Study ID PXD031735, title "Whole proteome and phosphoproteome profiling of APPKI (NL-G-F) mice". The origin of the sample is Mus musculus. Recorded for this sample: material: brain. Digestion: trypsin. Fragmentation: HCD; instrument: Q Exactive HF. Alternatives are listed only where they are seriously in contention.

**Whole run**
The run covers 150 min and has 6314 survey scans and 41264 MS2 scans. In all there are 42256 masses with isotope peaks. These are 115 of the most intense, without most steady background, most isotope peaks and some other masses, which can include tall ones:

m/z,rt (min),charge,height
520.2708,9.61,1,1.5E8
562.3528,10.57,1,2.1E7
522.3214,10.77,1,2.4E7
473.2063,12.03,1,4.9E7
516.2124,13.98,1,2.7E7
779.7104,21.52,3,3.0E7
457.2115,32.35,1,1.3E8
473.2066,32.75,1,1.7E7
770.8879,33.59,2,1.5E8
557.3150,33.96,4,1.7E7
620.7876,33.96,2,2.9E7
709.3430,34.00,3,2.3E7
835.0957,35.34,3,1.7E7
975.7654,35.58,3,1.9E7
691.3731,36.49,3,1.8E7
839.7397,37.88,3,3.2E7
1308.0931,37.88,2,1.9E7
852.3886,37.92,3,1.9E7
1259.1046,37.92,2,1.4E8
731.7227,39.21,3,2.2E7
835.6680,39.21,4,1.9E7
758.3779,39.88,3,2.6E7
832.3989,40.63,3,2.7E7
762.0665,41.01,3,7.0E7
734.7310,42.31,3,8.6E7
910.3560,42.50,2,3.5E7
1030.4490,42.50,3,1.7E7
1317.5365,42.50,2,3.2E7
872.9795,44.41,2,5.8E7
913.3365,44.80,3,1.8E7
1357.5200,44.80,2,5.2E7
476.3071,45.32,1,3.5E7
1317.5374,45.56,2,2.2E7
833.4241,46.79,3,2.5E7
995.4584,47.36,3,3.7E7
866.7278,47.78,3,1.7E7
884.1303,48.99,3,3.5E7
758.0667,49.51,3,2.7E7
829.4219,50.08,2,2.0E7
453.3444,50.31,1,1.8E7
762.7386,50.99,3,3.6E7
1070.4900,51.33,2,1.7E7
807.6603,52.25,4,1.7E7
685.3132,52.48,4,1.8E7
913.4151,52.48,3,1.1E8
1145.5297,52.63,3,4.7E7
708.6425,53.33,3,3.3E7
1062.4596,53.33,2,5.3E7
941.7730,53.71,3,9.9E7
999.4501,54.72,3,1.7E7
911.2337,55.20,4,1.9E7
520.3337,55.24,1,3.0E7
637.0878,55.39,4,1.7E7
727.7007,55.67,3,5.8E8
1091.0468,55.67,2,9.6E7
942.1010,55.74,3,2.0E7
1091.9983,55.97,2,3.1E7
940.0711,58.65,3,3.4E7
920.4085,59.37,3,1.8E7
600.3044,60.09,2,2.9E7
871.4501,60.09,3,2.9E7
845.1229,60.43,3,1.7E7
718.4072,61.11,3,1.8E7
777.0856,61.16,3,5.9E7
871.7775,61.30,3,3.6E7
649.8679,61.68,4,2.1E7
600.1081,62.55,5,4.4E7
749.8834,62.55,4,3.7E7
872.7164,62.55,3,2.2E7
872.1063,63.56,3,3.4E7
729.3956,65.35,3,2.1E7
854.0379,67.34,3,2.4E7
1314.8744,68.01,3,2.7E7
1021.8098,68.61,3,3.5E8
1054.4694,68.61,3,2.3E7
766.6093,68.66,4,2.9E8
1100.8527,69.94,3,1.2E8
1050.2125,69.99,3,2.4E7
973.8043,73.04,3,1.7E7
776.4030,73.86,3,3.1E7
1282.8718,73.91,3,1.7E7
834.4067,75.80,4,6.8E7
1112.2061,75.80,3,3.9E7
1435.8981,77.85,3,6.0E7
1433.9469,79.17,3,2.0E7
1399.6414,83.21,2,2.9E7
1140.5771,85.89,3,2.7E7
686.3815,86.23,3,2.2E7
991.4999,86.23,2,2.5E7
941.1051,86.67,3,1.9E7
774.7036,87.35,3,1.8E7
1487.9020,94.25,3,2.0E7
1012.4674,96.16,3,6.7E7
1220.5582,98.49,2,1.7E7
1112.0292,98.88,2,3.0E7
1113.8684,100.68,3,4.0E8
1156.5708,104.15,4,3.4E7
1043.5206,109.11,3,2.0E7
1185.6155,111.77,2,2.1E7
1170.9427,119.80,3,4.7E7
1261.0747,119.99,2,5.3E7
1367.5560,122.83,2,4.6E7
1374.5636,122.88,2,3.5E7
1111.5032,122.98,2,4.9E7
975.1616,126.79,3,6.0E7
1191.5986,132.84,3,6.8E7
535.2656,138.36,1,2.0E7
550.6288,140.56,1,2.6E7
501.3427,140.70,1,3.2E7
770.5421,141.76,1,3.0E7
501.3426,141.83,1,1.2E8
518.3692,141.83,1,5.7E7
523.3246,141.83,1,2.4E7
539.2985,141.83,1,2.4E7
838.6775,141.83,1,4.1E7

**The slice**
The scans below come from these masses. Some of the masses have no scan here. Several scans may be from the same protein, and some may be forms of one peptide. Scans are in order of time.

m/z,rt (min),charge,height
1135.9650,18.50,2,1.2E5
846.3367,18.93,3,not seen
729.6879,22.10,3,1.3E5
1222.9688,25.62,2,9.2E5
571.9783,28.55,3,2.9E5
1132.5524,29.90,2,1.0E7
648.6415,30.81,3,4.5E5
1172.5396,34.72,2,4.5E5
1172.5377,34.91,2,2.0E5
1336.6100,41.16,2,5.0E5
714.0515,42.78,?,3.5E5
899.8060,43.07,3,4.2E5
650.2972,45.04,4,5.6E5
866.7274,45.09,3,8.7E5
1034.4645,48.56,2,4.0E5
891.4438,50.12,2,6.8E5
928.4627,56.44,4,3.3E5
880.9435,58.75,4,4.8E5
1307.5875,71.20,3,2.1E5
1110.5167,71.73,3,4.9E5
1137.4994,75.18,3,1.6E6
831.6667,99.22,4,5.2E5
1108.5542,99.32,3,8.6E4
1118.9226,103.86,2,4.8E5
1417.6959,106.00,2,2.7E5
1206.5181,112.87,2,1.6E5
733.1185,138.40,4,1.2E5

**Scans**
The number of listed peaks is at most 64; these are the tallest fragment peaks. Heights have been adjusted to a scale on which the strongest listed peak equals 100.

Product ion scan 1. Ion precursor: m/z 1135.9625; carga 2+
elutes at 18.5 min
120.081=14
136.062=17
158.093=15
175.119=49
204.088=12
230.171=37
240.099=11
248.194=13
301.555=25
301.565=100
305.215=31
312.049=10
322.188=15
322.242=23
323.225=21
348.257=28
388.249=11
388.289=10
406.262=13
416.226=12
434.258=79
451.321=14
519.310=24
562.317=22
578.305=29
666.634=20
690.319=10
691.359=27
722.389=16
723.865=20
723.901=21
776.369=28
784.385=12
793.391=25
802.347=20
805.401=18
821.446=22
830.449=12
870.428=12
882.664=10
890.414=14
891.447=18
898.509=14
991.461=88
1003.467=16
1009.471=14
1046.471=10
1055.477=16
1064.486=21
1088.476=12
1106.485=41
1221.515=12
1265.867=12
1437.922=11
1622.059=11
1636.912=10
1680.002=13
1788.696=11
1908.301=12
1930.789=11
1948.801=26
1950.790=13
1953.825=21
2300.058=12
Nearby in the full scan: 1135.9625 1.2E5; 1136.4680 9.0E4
Fragment ions: y1+ at 175.119, y2+ at 322.188, y4+ at 578.305, b1+ at 434.258, b2+ at 562.317, b3+ at 691.359, b4+ at 805.401, y1-NH3+ at 158.093, y5-NH3+ at 690.319, y6-H3PO4+ at 776.369, y7-H3PO4+ at 890.414, y8-H3PO4+ at 991.461, y9-H3PO4+ at 1106.485, y10-H3PO4+ at 1221.515, b6-CH4SO+ at 1003.467, a1+ at 406.262, F immonium at 120.081, whole tag at 305.215
Possible peptides:
1. (tmtpro)-EQENM(ox)DDTNS(ph)EQQFR (95%)
Protein: Protein furry homolog (Fry, E9Q8I9)

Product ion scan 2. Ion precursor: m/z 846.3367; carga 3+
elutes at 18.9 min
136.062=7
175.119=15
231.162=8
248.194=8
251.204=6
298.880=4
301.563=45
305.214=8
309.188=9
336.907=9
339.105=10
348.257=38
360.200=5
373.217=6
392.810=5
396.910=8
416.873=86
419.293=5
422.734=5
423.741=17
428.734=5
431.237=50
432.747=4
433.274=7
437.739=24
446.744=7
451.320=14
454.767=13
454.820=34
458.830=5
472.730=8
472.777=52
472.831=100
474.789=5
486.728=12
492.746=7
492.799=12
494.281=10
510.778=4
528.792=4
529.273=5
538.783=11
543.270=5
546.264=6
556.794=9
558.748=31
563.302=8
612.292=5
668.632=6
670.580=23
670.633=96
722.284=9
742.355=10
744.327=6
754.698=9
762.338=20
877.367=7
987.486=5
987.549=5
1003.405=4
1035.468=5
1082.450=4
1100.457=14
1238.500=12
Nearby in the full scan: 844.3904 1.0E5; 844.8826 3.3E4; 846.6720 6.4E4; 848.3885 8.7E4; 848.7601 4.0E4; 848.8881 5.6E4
Fragment ions: y1+ at 175.119, y4+ at 360.200, y5+ at 431.237, y6+ at 546.264, y8+ at 762.338, y9+ at 877.367, b1++ at 231.162, b5++ at 486.728, b6++ at 543.270, y8-H2O+ at 744.327, y11-H3PO4+ at 1003.405, y12-H3PO4+ at 1100.457, b3-H3PO4++ at 309.188, b4-H3PO4++ at 373.217, b5-H3PO4++ at 437.739, b6-H3PO4+ at 987.549, b6-H3PO4++ at 494.281, whole tag at 305.214
Possible peptides:
1. (tmtpro)-RS(ph)SQELSS(ph)PGS(ph)DSEDAGGAR (40%)
2. (tmtpro)-RSS(ph)QELSS(ph)PGS(ph)DSEDAGGAR (35%)
3. (tmtpro)-RS(ph)SQELS(ph)SPGS(ph)DSEDAGGAR (10%)
4. (tmtpro)-RSS(ph)QELS(ph)SPGS(ph)DSEDAGGAR (10%)
Same sequence; the site is what is uncertain.
Protein: C-Jun-amino-terminal kinase-interacting protein 2 (Mapk8ip2, Q9ERE9)

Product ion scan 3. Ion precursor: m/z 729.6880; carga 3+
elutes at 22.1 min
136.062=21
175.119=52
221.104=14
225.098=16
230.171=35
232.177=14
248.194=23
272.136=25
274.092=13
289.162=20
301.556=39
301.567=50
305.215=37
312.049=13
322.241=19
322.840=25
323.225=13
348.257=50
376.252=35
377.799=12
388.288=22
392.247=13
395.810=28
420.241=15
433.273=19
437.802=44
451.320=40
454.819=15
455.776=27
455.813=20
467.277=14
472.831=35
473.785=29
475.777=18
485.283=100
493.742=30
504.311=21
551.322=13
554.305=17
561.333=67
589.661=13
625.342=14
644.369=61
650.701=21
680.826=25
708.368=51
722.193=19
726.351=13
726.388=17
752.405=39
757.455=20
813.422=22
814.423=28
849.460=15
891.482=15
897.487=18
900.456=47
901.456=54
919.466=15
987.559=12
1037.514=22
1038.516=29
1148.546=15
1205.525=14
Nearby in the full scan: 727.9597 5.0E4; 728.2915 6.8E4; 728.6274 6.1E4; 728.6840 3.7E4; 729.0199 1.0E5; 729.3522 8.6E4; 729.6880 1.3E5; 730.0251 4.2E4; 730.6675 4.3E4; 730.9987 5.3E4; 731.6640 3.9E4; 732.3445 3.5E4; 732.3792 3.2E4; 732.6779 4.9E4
Fragment ions: y1+ at 175.119, y2+ at 289.162, y4+ at 485.283, b1+ at 376.252, b2+ at 433.273, b3+ at 504.311, b4+ at 561.333, b5+ at 708.368, y2-NH3+ at 272.136, y5-H3PO4+ at 554.305, y6-H3PO4+ at 625.342, y7-H3PO4+ at 726.388, y8-H3PO4+ at 813.422, y9-H3PO4+ at 900.456, y10-H3PO4+ at 1037.514, b5-CH4SO+ at 644.369, b6-CH4SO+ at 757.455, a1+ at 348.257, whole tag at 305.215, y8-H3PO4+ isotope at 814.423, y9-H3PO4+ isotope at 901.456, y10-H3PO4+ isotope at 1038.516
Possible peptides:
1. (tmtpro)-AGAGM(ox)ITQHSSTAS(ph)PVNR with an M+2 precursor (90%)
Protein: SAFB-like transcription modulator (Sltm, Q8CH25)

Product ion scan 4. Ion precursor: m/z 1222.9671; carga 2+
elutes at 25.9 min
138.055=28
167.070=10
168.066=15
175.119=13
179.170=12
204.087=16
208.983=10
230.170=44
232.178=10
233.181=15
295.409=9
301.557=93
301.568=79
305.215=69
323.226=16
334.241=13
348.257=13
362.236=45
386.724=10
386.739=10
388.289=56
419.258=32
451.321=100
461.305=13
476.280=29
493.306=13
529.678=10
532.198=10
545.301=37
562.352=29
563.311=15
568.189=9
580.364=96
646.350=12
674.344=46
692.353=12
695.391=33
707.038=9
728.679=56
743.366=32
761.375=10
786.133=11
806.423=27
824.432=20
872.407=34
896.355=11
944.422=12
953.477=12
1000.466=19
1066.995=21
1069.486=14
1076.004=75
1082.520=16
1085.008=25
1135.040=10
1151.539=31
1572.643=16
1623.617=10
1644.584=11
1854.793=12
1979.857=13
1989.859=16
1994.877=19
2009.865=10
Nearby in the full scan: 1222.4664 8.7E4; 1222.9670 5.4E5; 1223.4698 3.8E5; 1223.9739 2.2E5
Fragment ions: none made
Possible peptides: no confident match

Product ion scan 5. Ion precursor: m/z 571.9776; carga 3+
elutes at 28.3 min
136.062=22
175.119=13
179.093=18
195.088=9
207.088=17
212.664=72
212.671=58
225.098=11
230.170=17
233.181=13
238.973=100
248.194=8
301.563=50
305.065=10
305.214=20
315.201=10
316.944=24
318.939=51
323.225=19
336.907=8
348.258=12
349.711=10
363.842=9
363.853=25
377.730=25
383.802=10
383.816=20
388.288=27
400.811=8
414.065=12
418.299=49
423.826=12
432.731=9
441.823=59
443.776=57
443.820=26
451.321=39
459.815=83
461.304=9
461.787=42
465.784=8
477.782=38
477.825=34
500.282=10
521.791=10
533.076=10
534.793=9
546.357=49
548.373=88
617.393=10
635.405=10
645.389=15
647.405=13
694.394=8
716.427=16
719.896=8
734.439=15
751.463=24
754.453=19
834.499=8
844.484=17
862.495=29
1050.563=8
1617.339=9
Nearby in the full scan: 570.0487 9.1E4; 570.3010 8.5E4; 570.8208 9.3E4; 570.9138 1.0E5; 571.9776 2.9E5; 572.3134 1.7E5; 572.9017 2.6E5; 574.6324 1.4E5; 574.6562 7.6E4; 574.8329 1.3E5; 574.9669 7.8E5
Fragment ions: y1+ at 451.321, y2+ at 548.373, b1+ at 418.299, b2+ at 546.357, b3+ at 647.405, b4+ at 734.439, b5+ at 862.495, b6++ at 500.282, y3-H3PO4+ at 617.393, y4-H3PO4+ at 754.453, y4-H3PO4++ at 377.730, b4-H2O+ at 716.427, b5-H2O+ at 844.484, b7-H3PO4++ at 534.793, a5+ at 834.499, whole tag at 305.214
Possible peptides:
1. (tmtpro)-LQTSQHS(ph)PK(tmtpro) (99%)
Protein: IQ motif and SEC7 domain-containing protein 3 (Iqsec3, Q3TES0)

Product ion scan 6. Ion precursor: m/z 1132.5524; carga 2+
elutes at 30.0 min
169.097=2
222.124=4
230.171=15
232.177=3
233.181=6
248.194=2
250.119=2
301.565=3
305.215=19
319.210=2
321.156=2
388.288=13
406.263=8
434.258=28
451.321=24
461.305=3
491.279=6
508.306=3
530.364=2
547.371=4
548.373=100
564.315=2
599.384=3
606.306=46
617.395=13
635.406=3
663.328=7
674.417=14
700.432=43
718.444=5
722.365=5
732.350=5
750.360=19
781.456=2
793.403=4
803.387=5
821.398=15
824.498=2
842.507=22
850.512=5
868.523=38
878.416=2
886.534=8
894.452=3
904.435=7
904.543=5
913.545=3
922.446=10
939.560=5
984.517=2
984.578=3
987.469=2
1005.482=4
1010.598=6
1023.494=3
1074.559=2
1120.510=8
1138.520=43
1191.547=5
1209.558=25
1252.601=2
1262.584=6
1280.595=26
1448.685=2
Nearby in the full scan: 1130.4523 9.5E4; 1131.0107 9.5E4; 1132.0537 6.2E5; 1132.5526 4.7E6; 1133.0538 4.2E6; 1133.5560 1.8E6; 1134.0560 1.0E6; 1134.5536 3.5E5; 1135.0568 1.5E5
Fragment ions: y1+ at 451.321, y2+ at 548.373, y6+ at 984.517, b1+ at 434.258, b2+ at 491.279, b3+ at 606.306, b4+ at 663.328, b5+ at 750.360, b6+ at 821.398, b7+ at 922.446, b8+ at 1023.494, b9+ at 1138.520, b10+ at 1209.558, b11+ at 1280.595, b13+ at 1448.685, y2-H2O+ at 530.364, y3-H3PO4+ at 617.395, y4-H3PO4+ at 718.444, y6-H3PO4+ at 886.534, y15-H2O++ at 878.416, b5-H2O+ at 732.350, b6-H2O+ at 803.387, b7-H2O+ at 904.435, b8-H2O+ at 1005.482, b9-H2O+ at 1120.510, b10-H2O+ at 1191.547, b11-H2O+ at 1262.584, a1+ at 406.263, a5+ at 722.365, a6+ at 793.403, a7+ at 894.452, a11+ at 1252.601, int AP at 169.097, whole tag at 305.215
Possible peptides:
1. (tmtpro)-EGDGSATTDAAPATS(ph)PK(tmtpro) (80%)
2. (tmtpro)-EGDGSATTDAAPAT(ph)SPK(tmtpro) (20%)
Same sequence; the site is what is uncertain.
Protein: Neuromodulin (Gap43, P06837)

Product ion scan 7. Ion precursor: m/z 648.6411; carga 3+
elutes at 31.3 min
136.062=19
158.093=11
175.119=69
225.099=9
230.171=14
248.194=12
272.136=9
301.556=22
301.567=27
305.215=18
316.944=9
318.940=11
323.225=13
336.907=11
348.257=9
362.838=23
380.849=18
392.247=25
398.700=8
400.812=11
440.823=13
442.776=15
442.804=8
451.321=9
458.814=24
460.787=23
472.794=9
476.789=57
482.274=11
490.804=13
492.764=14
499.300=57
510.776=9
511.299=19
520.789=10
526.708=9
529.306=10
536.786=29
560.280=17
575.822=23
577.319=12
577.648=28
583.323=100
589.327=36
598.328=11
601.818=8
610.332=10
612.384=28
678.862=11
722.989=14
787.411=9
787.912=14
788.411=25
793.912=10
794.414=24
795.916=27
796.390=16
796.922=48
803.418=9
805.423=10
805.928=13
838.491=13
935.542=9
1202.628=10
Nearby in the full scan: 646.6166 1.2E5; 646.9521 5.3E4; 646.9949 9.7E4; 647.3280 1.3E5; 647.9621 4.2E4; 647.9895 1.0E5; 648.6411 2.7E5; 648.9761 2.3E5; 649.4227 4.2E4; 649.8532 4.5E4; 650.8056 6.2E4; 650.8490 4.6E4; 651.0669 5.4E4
Fragment ions: y1+ at 175.119, y4+ at 499.300, y5+ at 612.384, y8++ at 476.789, b1+ at 392.247, b2+ at 529.306, y1-NH3+ at 158.093, y2-NH3+ at 272.136, y4-NH3+ at 482.274, y7-NH3+ at 838.491, y8-NH3+ at 935.542, y10-H3PO4++ at 575.822, b2-H2O+ at 511.299, b3-H3PO4+ at 598.328, whole tag at 305.215
Possible peptides:
1. (tmtpro)-SHS(ph)ES(ph)PSRLPINR (99%)
Protein: Adenomatous polyposis coli protein (Apc, Q61315)

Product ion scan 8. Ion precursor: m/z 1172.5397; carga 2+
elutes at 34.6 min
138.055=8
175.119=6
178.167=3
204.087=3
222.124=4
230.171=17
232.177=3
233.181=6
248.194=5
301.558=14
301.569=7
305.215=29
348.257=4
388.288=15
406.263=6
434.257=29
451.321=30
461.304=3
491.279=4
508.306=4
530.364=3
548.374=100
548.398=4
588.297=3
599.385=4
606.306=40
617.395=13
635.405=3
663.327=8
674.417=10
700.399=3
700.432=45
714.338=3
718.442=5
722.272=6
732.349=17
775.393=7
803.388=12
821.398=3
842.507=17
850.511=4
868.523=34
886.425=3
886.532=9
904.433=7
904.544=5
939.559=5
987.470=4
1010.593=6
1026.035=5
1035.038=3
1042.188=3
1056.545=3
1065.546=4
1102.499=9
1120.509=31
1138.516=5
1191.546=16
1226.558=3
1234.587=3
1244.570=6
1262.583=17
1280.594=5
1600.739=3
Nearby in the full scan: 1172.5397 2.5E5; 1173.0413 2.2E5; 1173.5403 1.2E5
Fragment ions: y1+ at 451.321, y2+ at 548.374, b1+ at 434.257, b2+ at 491.279, b3+ at 606.306, b4+ at 663.327, b6+ at 821.398, y2-H2O+ at 530.364, y3-H3PO4+ at 617.395, y4-H3PO4+ at 718.442, y6-H3PO4+ at 886.532, b3-H2O+ at 588.297, b5-H2O+ at 732.349, b6-H2O+ at 803.388, b7-H3PO4+ at 904.433, b9-H3PO4+ at 1120.509, b10-H3PO4+ at 1191.546, b11-H3PO4+ at 1262.583, a1+ at 406.263, whole tag at 305.215
Possible peptides:
1. (tmtpro)-EGDGSAT(ph)TDAAPATS(ph)PK(tmtpro) (45%)
2. (tmtpro)-EGDGSATT(ph)DAAPATS(ph)PK(tmtpro) (35%)
3. (tmtpro)-EGDGSAT(ph)TDAAPAT(ph)SPK(tmtpro) (10%)
4. (tmtpro)-EGDGSATT(ph)DAAPAT(ph)SPK(tmtpro) (5%)
Same sequence; the site is what is uncertain.
Protein: Neuromodulin (Gap43, P06837)

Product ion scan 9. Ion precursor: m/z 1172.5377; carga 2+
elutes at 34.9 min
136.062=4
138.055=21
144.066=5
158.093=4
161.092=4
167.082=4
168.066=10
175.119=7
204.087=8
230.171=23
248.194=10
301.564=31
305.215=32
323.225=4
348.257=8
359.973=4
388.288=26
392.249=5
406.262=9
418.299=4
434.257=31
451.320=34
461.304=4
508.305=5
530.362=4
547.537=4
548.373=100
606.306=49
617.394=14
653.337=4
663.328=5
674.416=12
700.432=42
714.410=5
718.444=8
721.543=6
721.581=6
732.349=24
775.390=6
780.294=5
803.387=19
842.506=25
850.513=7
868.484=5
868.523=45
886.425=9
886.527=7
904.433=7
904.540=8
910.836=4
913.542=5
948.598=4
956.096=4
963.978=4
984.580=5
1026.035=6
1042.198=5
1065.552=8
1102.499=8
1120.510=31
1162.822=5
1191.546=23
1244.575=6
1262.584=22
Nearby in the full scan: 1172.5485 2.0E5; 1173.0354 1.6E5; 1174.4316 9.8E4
Fragment ions: y1+ at 451.320, y2+ at 548.373, b1+ at 434.257, b3+ at 606.306, b4+ at 663.328, y2-H2O+ at 530.362, y3-H3PO4+ at 617.394, y4-H3PO4+ at 718.444, y6-H3PO4+ at 886.527, b5-H3PO4+ at 732.349, b6-H3PO4+ at 803.387, b7-H3PO4+ at 904.433, b9-H3PO4+ at 1120.510, b10-H3PO4+ at 1191.546, b11-H3PO4+ at 1262.584, a1+ at 406.262, whole tag at 305.215
Possible peptides:
1. (tmtpro)-EGDGS(ph)ATTDAAPATS(ph)PK(tmtpro) (55%)
2. (tmtpro)-EGDGSATT(ph)DAAPATS(ph)PK(tmtpro) (20%)
3. (tmtpro)-EGDGSAT(ph)TDAAPATS(ph)PK(tmtpro) (20%)
Same sequence; the site is what is uncertain.
Protein: Neuromodulin (Gap43, P06837)

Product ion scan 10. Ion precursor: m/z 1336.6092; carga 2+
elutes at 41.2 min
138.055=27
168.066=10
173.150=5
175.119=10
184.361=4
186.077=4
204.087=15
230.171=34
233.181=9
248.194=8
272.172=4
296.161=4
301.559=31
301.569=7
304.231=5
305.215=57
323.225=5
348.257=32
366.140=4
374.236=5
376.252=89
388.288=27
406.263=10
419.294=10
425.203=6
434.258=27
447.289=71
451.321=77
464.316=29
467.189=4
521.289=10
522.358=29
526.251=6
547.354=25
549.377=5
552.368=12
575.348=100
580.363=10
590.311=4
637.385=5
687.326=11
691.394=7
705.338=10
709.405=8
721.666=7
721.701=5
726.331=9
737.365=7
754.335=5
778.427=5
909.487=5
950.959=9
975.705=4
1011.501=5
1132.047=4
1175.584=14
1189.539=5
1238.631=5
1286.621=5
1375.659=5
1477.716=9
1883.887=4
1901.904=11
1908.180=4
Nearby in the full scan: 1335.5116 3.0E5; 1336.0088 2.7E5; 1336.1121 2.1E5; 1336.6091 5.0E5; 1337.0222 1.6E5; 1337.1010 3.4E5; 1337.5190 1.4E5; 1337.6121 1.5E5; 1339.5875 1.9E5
Fragment ions: y1+ at 451.321, y2+ at 580.363, y3+ at 709.405, y5+ at 909.487, b1+ at 376.252, b2+ at 447.289, b3+ at 575.348, y3-H2O+ at 691.394, a1+ at 348.257, a2+ at 419.294, a3+ at 547.354, whole tag at 305.215
Possible peptides:
1. (tmtpro)-AAQPPT(ph)ETAES(ph)SQAEEEK(tmtpro) with an M+1 precursor (20%)
2. (tmtpro)-AAQPPT(ph)ETAESS(ph)QAEEEK(tmtpro) with an M+1 precursor (20%)
3. (tmtpro)-AAQPPT(ph)ET(ph)AESSQAEEEK(tmtpro) with an M+1 precursor (15%)
4. (tmtpro)-AAQPPTETAES(ph)S(ph)QAEEEK(tmtpro) with an M+1 precursor (10%)
5. another sequence or form (35%)
Same sequence; the site is what is uncertain.
Protein: Neuromodulin (Gap43, P06837), if the peptide is right

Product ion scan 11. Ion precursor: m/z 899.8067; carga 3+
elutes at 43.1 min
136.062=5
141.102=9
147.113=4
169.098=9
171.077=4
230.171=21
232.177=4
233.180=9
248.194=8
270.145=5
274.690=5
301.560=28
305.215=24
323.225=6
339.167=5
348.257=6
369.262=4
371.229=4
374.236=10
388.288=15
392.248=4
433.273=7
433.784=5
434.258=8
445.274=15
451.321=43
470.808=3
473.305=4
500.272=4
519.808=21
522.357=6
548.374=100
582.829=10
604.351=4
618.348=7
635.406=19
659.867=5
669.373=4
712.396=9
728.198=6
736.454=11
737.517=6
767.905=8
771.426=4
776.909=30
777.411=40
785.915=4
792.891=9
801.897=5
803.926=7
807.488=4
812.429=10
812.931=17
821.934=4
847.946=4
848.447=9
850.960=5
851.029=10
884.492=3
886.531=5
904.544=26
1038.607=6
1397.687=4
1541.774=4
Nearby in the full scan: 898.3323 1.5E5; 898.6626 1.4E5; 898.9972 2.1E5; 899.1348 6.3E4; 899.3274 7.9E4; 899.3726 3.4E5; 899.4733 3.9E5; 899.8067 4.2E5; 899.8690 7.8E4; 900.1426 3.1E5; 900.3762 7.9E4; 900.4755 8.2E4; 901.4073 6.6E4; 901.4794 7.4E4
Fragment ions: y1+ at 451.321, y2+ at 548.374, y2++ at 274.690, y3+ at 635.406, y4+ at 736.454, y5+ at 807.488, y6+ at 904.544, b1+ at 737.517, b1++ at 369.262, b2++ at 433.784, b4+ at 1038.607, b4++ at 519.808, y6-H2O+ at 886.531, b6-H3PO4++ at 582.829, b7-H3PO4++ at 618.348, b10-H3PO4++ at 776.909, b11-H3PO4++ at 812.429, b12-H3PO4++ at 847.946, int AP-CO at 141.102, int AP at 169.098, int PAT at 270.145, whole tag at 305.215, b10-H3PO4++ isotope at 777.411, b11-H3PO4++ isotope at 812.931, b12-H3PO4++ isotope at 848.447
Possible peptides:
1. (tmtpro)-K(tmtpro)EGDGS(ph)ATTDAAPATSPK(tmtpro) with an M+1 precursor (98%)
Protein: Neuromodulin (Gap43, P06837)

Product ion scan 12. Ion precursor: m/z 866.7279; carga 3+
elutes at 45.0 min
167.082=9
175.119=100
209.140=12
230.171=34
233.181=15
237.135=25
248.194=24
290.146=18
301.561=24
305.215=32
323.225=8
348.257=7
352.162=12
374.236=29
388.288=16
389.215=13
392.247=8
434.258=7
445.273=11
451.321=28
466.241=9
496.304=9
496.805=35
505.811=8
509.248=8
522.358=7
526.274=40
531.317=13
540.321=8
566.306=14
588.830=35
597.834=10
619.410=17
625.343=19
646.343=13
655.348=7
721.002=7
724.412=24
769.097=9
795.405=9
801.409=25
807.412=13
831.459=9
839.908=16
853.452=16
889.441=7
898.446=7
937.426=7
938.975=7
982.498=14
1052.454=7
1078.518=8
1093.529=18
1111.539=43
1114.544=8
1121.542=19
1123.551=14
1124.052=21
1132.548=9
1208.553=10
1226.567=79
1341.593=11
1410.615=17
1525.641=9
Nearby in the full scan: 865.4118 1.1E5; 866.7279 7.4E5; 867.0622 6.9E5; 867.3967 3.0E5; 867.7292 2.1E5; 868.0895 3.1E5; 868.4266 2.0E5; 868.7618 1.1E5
Fragment ions: y1+ at 175.119, y2+ at 290.146, y3+ at 389.215, y4+ at 526.274, y5+ at 625.343, y6+ at 724.412, y7+ at 853.452, y8+ at 982.498, y9+ at 1111.539, y10+ at 1226.567, y11+ at 1341.593, y4-NH3+ at 509.248, y9-H2O+ at 1093.529, y10-H2O+ at 1208.553, y12-H3PO4+ at 1410.615, y13-H3PO4+ at 1525.641, b2-H3PO4+ at 445.273, b4-H3PO4++ at 496.805, int VH-CO at 209.140, int VH at 237.135, int HVD at 352.162, whole tag at 305.215
Possible peptides:
1. (tmtpro)-S(ph)AK(tmtpro)DS(ph)DDEEEVVHVDR (99%)
Protein: Syntaxin-1B (Stx1b, P61264)

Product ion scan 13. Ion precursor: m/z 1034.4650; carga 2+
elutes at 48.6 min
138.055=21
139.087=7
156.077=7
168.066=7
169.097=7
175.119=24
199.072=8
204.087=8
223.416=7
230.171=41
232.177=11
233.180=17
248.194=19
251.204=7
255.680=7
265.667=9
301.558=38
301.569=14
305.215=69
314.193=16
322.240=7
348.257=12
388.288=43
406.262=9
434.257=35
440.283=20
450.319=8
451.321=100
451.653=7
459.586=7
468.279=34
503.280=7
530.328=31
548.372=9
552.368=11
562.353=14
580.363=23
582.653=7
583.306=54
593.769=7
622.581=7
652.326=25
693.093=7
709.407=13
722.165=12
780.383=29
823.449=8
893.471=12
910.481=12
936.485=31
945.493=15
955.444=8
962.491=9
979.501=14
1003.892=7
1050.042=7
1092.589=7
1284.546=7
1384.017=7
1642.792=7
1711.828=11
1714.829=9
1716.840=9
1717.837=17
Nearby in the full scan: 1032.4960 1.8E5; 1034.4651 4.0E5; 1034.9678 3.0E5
Fragment ions: y1+ at 451.321, y2+ at 580.363, y3+ at 709.407, y4+ at 823.449, y5+ at 910.481, b1+ at 468.279, b2+ at 583.306, y2-H2O+ at 562.353, y6-H3PO4+ at 979.501, y7-H3PO4+ at 1092.589, b3-H3PO4+ at 652.326, b4-H3PO4+ at 780.383, b5-H3PO4+ at 893.471, a1+ at 440.283, whole tag at 305.215
Possible peptides:
1. (tmtpro)-YDS(ph)QLS(ph)SNEEK(tmtpro) (95%)
Protein: Zinc transporter ZIP6 (Slc39a6, Q8C145)

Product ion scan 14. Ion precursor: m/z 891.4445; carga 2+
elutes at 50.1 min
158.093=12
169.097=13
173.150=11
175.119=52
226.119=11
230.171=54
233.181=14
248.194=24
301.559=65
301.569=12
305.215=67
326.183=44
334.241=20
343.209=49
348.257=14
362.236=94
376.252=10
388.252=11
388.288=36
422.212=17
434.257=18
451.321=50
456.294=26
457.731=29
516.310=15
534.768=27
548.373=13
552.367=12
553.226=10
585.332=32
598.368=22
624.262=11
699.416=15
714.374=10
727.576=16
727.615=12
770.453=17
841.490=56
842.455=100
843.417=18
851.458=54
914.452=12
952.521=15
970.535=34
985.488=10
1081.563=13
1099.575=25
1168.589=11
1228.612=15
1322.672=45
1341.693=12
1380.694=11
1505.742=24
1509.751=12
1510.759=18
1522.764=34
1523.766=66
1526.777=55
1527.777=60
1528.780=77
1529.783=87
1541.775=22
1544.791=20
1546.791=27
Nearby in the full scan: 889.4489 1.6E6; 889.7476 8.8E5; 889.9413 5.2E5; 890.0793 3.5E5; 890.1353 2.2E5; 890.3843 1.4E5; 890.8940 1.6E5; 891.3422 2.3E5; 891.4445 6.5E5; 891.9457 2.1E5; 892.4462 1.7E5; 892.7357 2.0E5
Fragment ions: y1+ at 175.119, y3+ at 343.209, y4+ at 456.294, y6+ at 598.368, y7+ at 699.416, y8+ at 770.453, y9+ at 841.490, y10+ at 970.535, y11+ at 1099.575, b1+ at 362.236, b3+ at 516.310, y1-NH3+ at 158.093, y3-NH3+ at 326.183, y10-H2O+ at 952.521, y11-H2O+ at 1081.563, y12-H3PO4+ at 1168.589, y14-H3PO4+ at 1322.672, b4-H3PO4+ at 585.332, b5-H3PO4+ at 714.374, b6-H3PO4+ at 843.417, b7-H3PO4+ at 914.452, b8-H3PO4+ at 985.488, b11-H3PO4+ at 1228.612, b12-H3PO4+ at 1341.693, a1+ at 334.241, precursor-H3PO4++ at 842.455, int PA at 169.097, whole tag at 305.215
Possible peptides:
1. (tmtpro)-GPGS(ph)EEAATAALPAR (99%)
Protein: AP-3 complex subunit beta-2 (Ap3b2, Q9JME5)

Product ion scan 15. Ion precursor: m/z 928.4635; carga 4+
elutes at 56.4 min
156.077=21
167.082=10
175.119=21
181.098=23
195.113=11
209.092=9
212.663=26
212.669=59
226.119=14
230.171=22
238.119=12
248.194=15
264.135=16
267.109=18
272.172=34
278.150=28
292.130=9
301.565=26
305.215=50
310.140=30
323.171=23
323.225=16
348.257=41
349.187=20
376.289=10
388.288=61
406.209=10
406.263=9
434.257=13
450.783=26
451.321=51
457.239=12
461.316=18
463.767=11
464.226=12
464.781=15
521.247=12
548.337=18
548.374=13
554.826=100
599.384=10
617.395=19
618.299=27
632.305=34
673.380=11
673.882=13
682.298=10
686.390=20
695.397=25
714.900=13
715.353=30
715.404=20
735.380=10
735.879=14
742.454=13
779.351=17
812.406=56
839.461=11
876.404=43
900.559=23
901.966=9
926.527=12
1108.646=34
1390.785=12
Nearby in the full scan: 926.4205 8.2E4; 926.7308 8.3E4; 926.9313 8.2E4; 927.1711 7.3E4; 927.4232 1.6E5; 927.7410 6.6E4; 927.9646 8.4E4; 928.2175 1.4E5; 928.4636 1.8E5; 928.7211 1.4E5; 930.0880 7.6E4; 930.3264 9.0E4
Fragment ions: y1+ at 156.077, y6+ at 682.298, y7+ at 779.351, y8+ at 876.404, b1+ at 461.316, b6++ at 464.781, y2-NH3+ at 267.109, y4-CH4SO+ at 464.226, y5-CH4SO+ at 521.247, y6-CH4SO+ at 618.299, y7-CH4SO+ at 715.353, y8-CH4SO+ at 812.406, b4-H2O+ at 742.454, b8-H3PO4+ at 1108.646, b8-H3PO4++ at 554.826, int PPD at 310.140, int PPQ at 323.171, int PPPG at 349.187, int PSK(tmtpro)-H2O at 599.384, int PSK(tmtpro) at 617.395, int PPQPPD at 632.305, int PPDPSK(tmtpro) at 926.527, whole tag at 305.215
Possible peptides:
1. (tmtpro)-RPTTPAPT(ph)PTT(ph)PPQPPDPSK(tmtpro)PPPGPM(ox)QH with an M+2 precursor (55%)
2. (tmtpro)-RPTTPAPT(ph)PTTPPQPPDPS(ph)K(tmtpro)PPPGPM(ox)QH with an M+2 precursor (20%)
3. (tmtpro)-RPTTPAPT(ph)PT(ph)TPPQPPDPSK(tmtpro)PPPGPM(ox)QH with an M+2 precursor (10%)
4. another sequence or form (15%)
Same sequence; the site is what is uncertain.
Protein: E3 ubiquitin-protein ligase PPP1R11 (Ppp1r11, A5A4Y9)

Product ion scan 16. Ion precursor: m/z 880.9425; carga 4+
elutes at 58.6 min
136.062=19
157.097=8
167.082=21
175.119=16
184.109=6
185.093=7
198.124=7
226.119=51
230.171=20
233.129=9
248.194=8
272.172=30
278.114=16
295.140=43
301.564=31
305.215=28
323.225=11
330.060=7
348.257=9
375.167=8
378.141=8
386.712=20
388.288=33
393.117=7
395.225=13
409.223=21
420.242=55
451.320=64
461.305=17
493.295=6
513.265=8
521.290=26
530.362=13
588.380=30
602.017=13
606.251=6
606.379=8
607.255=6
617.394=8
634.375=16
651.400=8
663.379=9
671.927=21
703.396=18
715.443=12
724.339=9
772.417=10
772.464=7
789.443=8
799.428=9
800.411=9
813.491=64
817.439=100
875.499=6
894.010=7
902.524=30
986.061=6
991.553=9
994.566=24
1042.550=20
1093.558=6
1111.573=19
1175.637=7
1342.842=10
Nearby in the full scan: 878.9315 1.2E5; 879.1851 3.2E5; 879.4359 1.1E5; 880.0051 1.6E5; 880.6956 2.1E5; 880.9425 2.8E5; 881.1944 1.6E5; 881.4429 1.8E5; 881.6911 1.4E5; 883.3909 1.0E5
Fragment ions: y1+ at 451.320, y2+ at 588.380, y4+ at 813.491, y6+ at 1342.842, y6++ at 671.927, y7++ at 715.443, y8++ at 772.464, y10++ at 902.524, y10+++ at 602.017, y12++ at 994.566, y12+++ at 663.379, b1+ at 420.242, b2+ at 521.290, b3+ at 634.375, y10-NH3++ at 894.010, y12-NH3++ at 986.061, b4-H3PO4+ at 703.396, b5-H3PO4+ at 817.439, b7-H3PO4+ at 1042.550, a2+ at 493.295, a3+ at 606.379, int PS-CO at 157.097, int PS-H2O at 167.082, int PS at 185.093, int PQ-CO at 198.124, int PQ at 226.119, int YN at 278.114, int PYN at 375.167, int PQS(ph) at 393.117, int PK(tmtpro) at 530.362, int SPK(tmtpro) at 617.394, int PYNSPK(tmtpro) at 991.553, whole tag at 305.215
Possible peptides:
1. (tmtpro)-DTLS(ph)NPQS(ph)PQPSPYNSPK(tmtpro)PQHK(tmtpro) with an M+1 precursor (80%)
2. (tmtpro)-DTLS(ph)NPQS(ph)PQ(deam)PSPYNSPK(tmtpro)PQHK(tmtpro) (5%)
3. (tmtpro)-DTLS(ph)NPQSPQPS(ph)PYNSPK(tmtpro)PQHK(tmtpro) with an M+1 precursor (5%)
Protein: E3 ubiquitin-protein ligase NEDD4-like (Nedd4l, Q8CFI0)

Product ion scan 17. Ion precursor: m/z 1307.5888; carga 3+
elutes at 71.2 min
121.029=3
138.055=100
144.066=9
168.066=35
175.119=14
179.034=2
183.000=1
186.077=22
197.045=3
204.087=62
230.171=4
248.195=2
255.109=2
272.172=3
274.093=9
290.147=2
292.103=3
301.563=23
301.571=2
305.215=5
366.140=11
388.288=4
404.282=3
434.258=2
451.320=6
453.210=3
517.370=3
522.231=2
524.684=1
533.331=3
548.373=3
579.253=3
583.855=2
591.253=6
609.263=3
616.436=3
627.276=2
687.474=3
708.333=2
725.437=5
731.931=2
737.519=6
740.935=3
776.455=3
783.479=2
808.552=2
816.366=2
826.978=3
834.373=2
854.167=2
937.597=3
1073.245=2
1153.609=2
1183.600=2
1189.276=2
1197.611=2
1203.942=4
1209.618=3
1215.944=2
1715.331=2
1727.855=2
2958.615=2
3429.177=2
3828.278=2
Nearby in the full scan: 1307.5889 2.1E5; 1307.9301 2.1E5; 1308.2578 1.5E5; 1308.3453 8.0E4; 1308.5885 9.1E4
Fragment ions: y1+ at 175.119, y2+ at 290.147, y3+ at 453.210, b1+ at 737.519, b2+ at 808.552, b3+ at 937.597, b5++ at 533.331, b6++ at 583.855, b9++ at 740.935, b10++ at 776.455, b11++ at 826.978, y4-H3PO4+ at 522.231, y5-H3PO4+ at 609.263, y6-H3PO4+ at 708.333, b9-H2O++ at 731.931, whole tag at 305.215
Possible peptides:
1. (tmtpro)-K(tmtpro)AEGATLSNATGAVES(ph)TSQAGDRGS(ph)VSS(ph)YDR (15%)
2. (tmtpro)-K(tmtpro)AEGATLSNATGAVESTS(ph)QAGDRGS(ph)VSS(ph)YDR (15%)
3. (tmtpro)-K(tmtpro)AEGATLSNATGAVES(ph)TS(ph)QAGDRGSVSS(ph)YDR (10%)
4. (tmtpro)-K(tmtpro)AEGATLSNATGAVEST(ph)SQAGDRGS(ph)VSS(ph)YDR (10%)
5. another sequence or form (50%)
Same sequence; the site is what is uncertain.
Protein: Protein kinase C and casein kinase substrate in neurons protein 1 (Pacsin1, Q61644), if the peptide is right

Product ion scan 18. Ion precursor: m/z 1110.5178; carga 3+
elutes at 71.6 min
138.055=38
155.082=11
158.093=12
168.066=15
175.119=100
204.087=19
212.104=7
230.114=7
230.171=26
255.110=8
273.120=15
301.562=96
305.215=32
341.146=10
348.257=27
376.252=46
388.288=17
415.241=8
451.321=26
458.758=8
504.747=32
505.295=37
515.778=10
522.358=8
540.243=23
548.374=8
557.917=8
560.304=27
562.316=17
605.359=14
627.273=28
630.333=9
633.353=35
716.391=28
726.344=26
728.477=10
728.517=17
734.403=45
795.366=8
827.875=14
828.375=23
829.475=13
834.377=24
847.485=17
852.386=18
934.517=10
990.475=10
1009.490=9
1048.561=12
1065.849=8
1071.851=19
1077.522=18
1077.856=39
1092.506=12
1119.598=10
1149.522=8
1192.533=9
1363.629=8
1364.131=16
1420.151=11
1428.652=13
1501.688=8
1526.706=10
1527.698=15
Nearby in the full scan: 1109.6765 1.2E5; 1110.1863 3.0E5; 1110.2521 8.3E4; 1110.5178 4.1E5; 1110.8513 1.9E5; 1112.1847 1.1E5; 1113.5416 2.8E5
Fragment ions: y1+ at 175.119, y4+ at 540.243, y5+ at 627.273, y6+ at 726.344, b1+ at 376.252, b2+ at 505.295, b3+ at 562.316, b4+ at 633.353, b5+ at 734.403, b6+ at 847.485, b7+ at 934.517, b8+ at 1048.561, b9+ at 1119.598, y1-NH3+ at 158.093, y2-NH3+ at 273.120, y7-H3PO4+ at 795.366, y8-H3PO4+ at 852.386, y9-H3PO4++ at 504.747, y16-H3PO4++ at 827.875, y24-H3PO4++ at 1192.533, y28-H3PO4++ at 1363.629, b5-H2O+ at 716.391, b6-H2O+ at 829.475, a1+ at 348.257, a4+ at 605.359, precursor-H3PO4+++ at 1077.522, int GAT-H2O at 212.104, int GAT at 230.114, whole tag at 305.215, y16-H3PO4++ isotope at 828.375, precursor-H3PO4+++ isotope at 1077.856, y28-H3PO4++ isotope at 1364.131
Possible peptides:
1. (tmtpro)-AEGATLSNATGAVESTSQAGDRGS(ph)VSSYDR with an M+1 precursor (98%)
Protein: Protein kinase C and casein kinase substrate in neurons protein 1 (Pacsin1, Q61644)

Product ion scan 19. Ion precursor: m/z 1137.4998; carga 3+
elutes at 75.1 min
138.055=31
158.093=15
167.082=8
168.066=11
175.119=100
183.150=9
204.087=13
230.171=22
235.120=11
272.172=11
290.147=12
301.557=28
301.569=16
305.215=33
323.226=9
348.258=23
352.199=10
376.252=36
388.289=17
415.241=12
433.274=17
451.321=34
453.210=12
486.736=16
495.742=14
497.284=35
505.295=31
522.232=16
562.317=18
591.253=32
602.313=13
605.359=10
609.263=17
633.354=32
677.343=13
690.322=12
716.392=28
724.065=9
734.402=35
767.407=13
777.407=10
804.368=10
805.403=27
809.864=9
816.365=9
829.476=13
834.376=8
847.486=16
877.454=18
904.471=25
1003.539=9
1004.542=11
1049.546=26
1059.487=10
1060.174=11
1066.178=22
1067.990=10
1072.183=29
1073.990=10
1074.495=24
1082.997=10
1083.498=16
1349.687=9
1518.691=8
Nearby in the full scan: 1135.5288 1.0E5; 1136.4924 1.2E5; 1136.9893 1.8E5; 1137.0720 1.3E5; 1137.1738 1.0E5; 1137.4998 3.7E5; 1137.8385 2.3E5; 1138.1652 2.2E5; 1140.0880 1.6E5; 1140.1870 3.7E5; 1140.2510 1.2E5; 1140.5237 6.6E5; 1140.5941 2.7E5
Fragment ions: y1+ at 175.119, y2+ at 290.147, y3+ at 453.210, b1+ at 376.252, b2+ at 505.295, b3+ at 562.317, b4+ at 633.354, b5+ at 734.402, b6+ at 847.486, y1-NH3+ at 158.093, y4-H3PO4+ at 522.232, y5-H3PO4+ at 609.263, y13-H3PO4++ at 690.322, b5-H2O+ at 716.392, b6-H2O+ at 829.476, a1+ at 348.258, a4+ at 605.359, whole tag at 305.215
Possible peptides:
1. (tmtpro)-AEGATLS(ph)NATGAVESTSQAGDRGSVSS(ph)YDR with an M+2 precursor (35%)
2. (tmtpro)-AEGATLSNATGAVESTS(ph)QAGDRGSVSS(ph)YDR with an M+2 precursor (15%)
3. (tmtpro)-AEGATLSNAT(ph)GAVESTSQAGDRGSVSS(ph)YDR with an M+2 precursor (10%)
4. (tmtpro)-AEGATLSNATGAVES(ph)TSQAGDRGSVSS(ph)YDR with an M+2 precursor (10%)
5. another sequence or form (30%)
Same sequence; the site is what is uncertain.
Protein: Protein kinase C and casein kinase substrate in neurons protein 1 (Pacsin1, Q61644), if the peptide is right

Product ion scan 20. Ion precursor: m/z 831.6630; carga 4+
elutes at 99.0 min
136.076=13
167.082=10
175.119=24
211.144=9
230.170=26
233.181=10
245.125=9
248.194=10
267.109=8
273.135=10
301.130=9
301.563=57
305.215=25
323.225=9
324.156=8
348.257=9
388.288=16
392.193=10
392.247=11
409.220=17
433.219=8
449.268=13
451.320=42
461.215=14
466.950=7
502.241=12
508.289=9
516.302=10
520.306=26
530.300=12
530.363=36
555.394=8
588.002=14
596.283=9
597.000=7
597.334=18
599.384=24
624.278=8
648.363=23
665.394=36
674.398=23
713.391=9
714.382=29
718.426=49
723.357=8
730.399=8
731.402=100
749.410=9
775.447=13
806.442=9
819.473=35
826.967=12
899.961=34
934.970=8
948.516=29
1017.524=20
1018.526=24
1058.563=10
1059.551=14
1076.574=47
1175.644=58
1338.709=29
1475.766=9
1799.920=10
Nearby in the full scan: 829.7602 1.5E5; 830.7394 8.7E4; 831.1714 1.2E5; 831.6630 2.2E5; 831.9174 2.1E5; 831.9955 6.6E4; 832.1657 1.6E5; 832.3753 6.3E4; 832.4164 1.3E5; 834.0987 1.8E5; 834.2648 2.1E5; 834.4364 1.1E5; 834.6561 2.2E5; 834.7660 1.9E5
Fragment ions: y1+ at 175.119, y3+ at 409.220, y4+ at 508.289, y6+ at 718.426, y7+ at 819.473, y8+ at 948.516, y9+ at 1076.574, y10+ at 1175.644, y11+ at 1338.709, y12+ at 1475.766, y15++ at 899.961, b1+ at 392.247, b2+ at 449.268, b3+ at 520.306, b4+ at 648.363, y2-NH3+ at 245.125, y3-NH3+ at 392.193, y9-H2O+ at 1058.563, y9-NH3+ at 1059.551, b5-H3PO4+ at 731.402, b8-H3PO4++ at 714.382, int PL at 211.144, int EH at 267.109, int HY-CO at 273.135, int HY at 301.130, int PPE at 324.156, int PPEH at 461.215, int PK(tmtpro) at 530.363, int PPEHY at 624.278, Y immonium at 136.076, whole tag at 305.215
Possible peptides:
1. (tmtpro)-SGAQT(ph)PK(tmtpro)S(ph)PPEHYVQETPLVFSR (99%)
Protein: Adenomatous polyposis coli protein (Apc, Q61315)

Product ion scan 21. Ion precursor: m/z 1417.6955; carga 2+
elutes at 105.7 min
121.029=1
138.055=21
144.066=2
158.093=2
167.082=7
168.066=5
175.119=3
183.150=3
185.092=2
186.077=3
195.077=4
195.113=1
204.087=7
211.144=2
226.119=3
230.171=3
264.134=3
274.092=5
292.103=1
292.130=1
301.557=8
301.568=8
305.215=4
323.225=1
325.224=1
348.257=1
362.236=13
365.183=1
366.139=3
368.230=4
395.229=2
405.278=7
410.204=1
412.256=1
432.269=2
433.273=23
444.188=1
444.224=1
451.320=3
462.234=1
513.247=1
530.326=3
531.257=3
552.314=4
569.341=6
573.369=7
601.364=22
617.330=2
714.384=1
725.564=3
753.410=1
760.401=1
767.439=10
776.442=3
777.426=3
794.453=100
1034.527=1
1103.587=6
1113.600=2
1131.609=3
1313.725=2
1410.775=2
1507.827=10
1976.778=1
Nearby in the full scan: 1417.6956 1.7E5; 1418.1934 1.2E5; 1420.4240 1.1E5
Fragment ions: y1+ at 175.119, y5+ at 569.341, y7+ at 794.453, y10+ at 1103.587, y12+ at 1313.725, y13+ at 1410.775, y14+ at 1507.827, b1+ at 362.236, b2+ at 433.273, b3+ at 530.326, b4+ at 601.364, y1-NH3+ at 158.093, y3-NH3+ at 368.230, y5-NH3+ at 552.314, y7-H2O+ at 776.442, y7-NH3+ at 777.426, b6-H3PO4+ at 767.439, a2+ at 405.278, a4+ at 573.369, int PS-H2O at 167.082, int PL-CO at 183.150, int PS at 185.092, int PP at 195.113, int PL at 211.144, int PQ at 226.119, int PSPL at 395.229, int PQPS at 410.204, int PPLPPD at 617.330, whole tag at 305.215
Possible peptides:
1. (tmtpro)-GAPAPS(ph)PPTS(ph)PPPLPPDPQPSPLR (80%)
2. (tmtpro)-GAPAPS(ph)PPT(ph)SPPPLPPDPQPSPLR (10%)
Same sequence; the site is what is uncertain.
Protein: IQ motif and SEC7 domain-containing protein 3 (Iqsec3, Q3TES0)

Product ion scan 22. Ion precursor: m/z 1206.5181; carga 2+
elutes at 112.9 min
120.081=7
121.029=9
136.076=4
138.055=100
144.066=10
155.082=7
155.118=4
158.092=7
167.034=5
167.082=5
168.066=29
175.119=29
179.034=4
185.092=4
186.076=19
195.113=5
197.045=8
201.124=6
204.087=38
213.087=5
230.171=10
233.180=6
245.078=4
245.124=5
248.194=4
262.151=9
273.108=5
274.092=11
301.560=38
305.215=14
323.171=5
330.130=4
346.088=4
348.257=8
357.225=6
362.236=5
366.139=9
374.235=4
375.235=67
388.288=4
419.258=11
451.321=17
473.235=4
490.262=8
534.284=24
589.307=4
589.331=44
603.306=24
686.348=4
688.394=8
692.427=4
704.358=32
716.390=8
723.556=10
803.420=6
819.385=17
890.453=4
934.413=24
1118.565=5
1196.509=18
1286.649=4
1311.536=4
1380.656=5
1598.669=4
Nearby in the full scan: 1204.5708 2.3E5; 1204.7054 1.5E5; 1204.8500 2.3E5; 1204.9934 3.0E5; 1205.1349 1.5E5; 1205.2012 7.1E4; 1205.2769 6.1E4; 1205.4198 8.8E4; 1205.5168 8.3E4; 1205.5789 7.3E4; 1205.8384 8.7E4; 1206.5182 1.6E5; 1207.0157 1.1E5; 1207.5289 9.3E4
Fragment ions: y1+ at 175.119, y2+ at 262.151, y3+ at 375.235, y4+ at 490.262, y5+ at 589.331, y6+ at 704.358, y7+ at 819.385, y8+ at 934.413, y10+ at 1196.509, y11+ at 1311.536, b1+ at 419.258, b2+ at 534.284, y1-NH3+ at 158.092, y2-NH3+ at 245.124, y3-H2O+ at 357.225, y4-NH3+ at 473.235, y6-H2O+ at 686.348, b3-H3PO4+ at 603.306, b4-H3PO4+ at 716.390, b5-H3PO4+ at 803.420, b6-H3PO4+ at 890.453, b8-H3PO4+ at 1118.565, b10-H3PO4+ at 1380.656, int LS at 201.124, int DDV at 330.130, int DDD at 346.088, F immonium at 120.081, whole tag at 305.215
Possible peptides:
1. (tmtpro)-NDS(ph)LSSLDFDDDDVDLSR (85%)
2. another sequence or form (15%)
Protein: Adenomatous polyposis coli protein (Apc, Q61315)

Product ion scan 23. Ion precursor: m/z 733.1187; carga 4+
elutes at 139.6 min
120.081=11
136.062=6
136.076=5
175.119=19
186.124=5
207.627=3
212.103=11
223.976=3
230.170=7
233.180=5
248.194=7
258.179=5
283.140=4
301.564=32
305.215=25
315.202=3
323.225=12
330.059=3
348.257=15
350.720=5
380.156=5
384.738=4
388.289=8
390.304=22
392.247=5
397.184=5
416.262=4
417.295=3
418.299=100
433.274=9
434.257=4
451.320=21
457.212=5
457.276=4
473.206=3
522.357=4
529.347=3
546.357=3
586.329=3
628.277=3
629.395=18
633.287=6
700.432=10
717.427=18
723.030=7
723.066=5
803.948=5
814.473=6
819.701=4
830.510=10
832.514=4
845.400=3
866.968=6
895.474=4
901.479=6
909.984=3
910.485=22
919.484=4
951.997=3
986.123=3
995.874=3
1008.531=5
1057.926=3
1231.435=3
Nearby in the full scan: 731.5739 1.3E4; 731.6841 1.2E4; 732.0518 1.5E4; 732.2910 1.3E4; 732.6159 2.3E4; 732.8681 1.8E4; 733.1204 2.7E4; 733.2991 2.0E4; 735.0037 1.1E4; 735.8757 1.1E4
Fragment ions: y1+ at 175.119, y3+ at 416.262, y4+ at 529.347, y6+ at 717.427, y7+ at 830.510, b1+ at 418.299, b3+ at 629.395, b4+ at 700.432, b5+ at 814.473, a1+ at 390.304, int PNA at 283.140, int PNAN at 397.184, whole tag at 305.215
Possible peptides:
1. (tmtpro)-IPNANVS(ph)GSHRGS(ph)VQELSTIQIR with an M+2 precursor (35%)
2. (tmtpro)-IPNANVSGS(ph)HRGS(ph)VQELSTIQIR with an M+2 precursor (30%)
3. (tmtpro)-IPNANVS(ph)GS(ph)HRGSVQELSTIQIR with an M+2 precursor (20%)
Same sequence; the site is what is uncertain.
Protein: A-type voltage-gated potassium channel KCND2 (Kcnd2, Q9Z0V2)

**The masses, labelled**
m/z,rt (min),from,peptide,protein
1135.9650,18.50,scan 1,(tmtpro)-EQENM(ox)DDTNS(ph)EQQFR,Fry
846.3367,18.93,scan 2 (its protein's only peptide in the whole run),(tmtpro)-RS(ph)SQELSS(ph)PGS(ph)DSEDAGGAR (site uncertain),Mapk8ip2 (rests on one peptide)
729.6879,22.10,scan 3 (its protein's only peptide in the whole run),(tmtpro)-AGAGM(ox)ITQHSSTAS(ph)PVNR with an M+2 precursor,Sltm (rests on one peptide)
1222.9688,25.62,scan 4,unlabelled,-
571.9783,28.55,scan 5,(tmtpro)-LQTSQHS(ph)PK(tmtpro),Iqsec3
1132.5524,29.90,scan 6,(tmtpro)-EGDGSATTDAAPATS(ph)PK(tmtpro) (site uncertain),Gap43
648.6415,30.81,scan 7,(tmtpro)-SHS(ph)ES(ph)PSRLPINR,Apc
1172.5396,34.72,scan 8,(tmtpro)-EGDGSAT(ph)TDAAPATS(ph)PK(tmtpro) (site uncertain),Gap43
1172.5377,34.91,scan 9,(tmtpro)-EGDGS(ph)ATTDAAPATS(ph)PK(tmtpro) (site uncertain),Gap43
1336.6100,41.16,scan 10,(tmtpro)-AAQPPT(ph)ETAES(ph)SQAEEEK(tmtpro) with an M+1 precursor (only a guess),"Gap43, if the peptide is right"
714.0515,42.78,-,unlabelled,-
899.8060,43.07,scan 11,(tmtpro)-K(tmtpro)EGDGS(ph)ATTDAAPATSPK(tmtpro) with an M+1 precursor,Gap43
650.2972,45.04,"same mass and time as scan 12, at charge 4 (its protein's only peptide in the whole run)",(tmtpro)-S(ph)AK(tmtpro)DS(ph)DDEEEVVHVDR,Stx1b (rests on one peptide)
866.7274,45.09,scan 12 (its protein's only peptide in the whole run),(tmtpro)-S(ph)AK(tmtpro)DS(ph)DDEEEVVHVDR,Stx1b (rests on one peptide)
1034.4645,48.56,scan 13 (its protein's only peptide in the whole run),(tmtpro)-YDS(ph)QLS(ph)SNEEK(tmtpro),Slc39a6 (rests on one peptide)
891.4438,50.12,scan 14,(tmtpro)-GPGS(ph)EEAATAALPAR,Ap3b2
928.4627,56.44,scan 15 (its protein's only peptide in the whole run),(tmtpro)-RPTTPAPT(ph)PTT(ph)PPQPPDPSK(tmtpro)PPPGPM(ox)QH with an M+2 precursor (site uncertain),Ppp1r11 (rests on one peptide)
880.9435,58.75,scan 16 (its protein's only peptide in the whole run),(tmtpro)-DTLS(ph)NPQS(ph)PQPSPYNSPK(tmtpro)PQHK(tmtpro) with an M+1 precursor (modification uncertain),Nedd4l (rests on one peptide)
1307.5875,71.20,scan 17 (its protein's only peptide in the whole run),(tmtpro)-K(tmtpro)AEGATLSNATGAVES(ph)TSQAGDRGS(ph)VSS(ph)YDR (only a guess),"Pacsin1, if the peptide is right (rests on one peptide)"
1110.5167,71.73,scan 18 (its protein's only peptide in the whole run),(tmtpro)-AEGATLSNATGAVESTSQAGDRGS(ph)VSSYDR with an M+1 precursor,Pacsin1 (rests on one peptide)
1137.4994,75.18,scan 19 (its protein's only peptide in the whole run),(tmtpro)-AEGATLS(ph)NATGAVESTSQAGDRGSVSS(ph)YDR with an M+2 precursor (only a guess),"Pacsin1, if the peptide is right (rests on one peptide)"
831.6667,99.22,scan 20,(tmtpro)-SGAQT(ph)PK(tmtpro)S(ph)PPEHYVQETPLVFSR,Apc
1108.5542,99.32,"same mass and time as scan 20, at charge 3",(tmtpro)-SGAQT(ph)PK(tmtpro)S(ph)PPEHYVQETPLVFSR,Apc
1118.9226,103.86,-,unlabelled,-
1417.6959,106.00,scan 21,(tmtpro)-GAPAPS(ph)PPTS(ph)PPPLPPDPQPSPLR (site uncertain),Iqsec3
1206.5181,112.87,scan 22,(tmtpro)-NDS(ph)LSSLDFDDDDVDLSR,Apc
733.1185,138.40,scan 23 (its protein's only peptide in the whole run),(tmtpro)-IPNANVS(ph)GSHRGS(ph)VQELSTIQIR with an M+2 precursor (site uncertain),Kcnd2 (rests on one peptide)

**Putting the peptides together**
- Scans 5 and 21: 2 peptides of IQ motif and SEC7 domain-containing protein 3 (Iqsec3, Q3TES0). These scans cover residues 1049-1057 and 1063-1086 of its 1195 residues.
- Scans 6, 8, 9 and 11: 2 peptides of Neuromodulin (Gap43, P06837). These scans cover residues 81-98 of its 227 residues. Scan 10 may belong here too.
- Scans 7, 20 and 22: 3 peptides of Adenomatous polyposis coli protein (Apc, Q61315). These scans cover residues 1363-1385, 1857-1874 and 2531-2543 of its 2845 residues.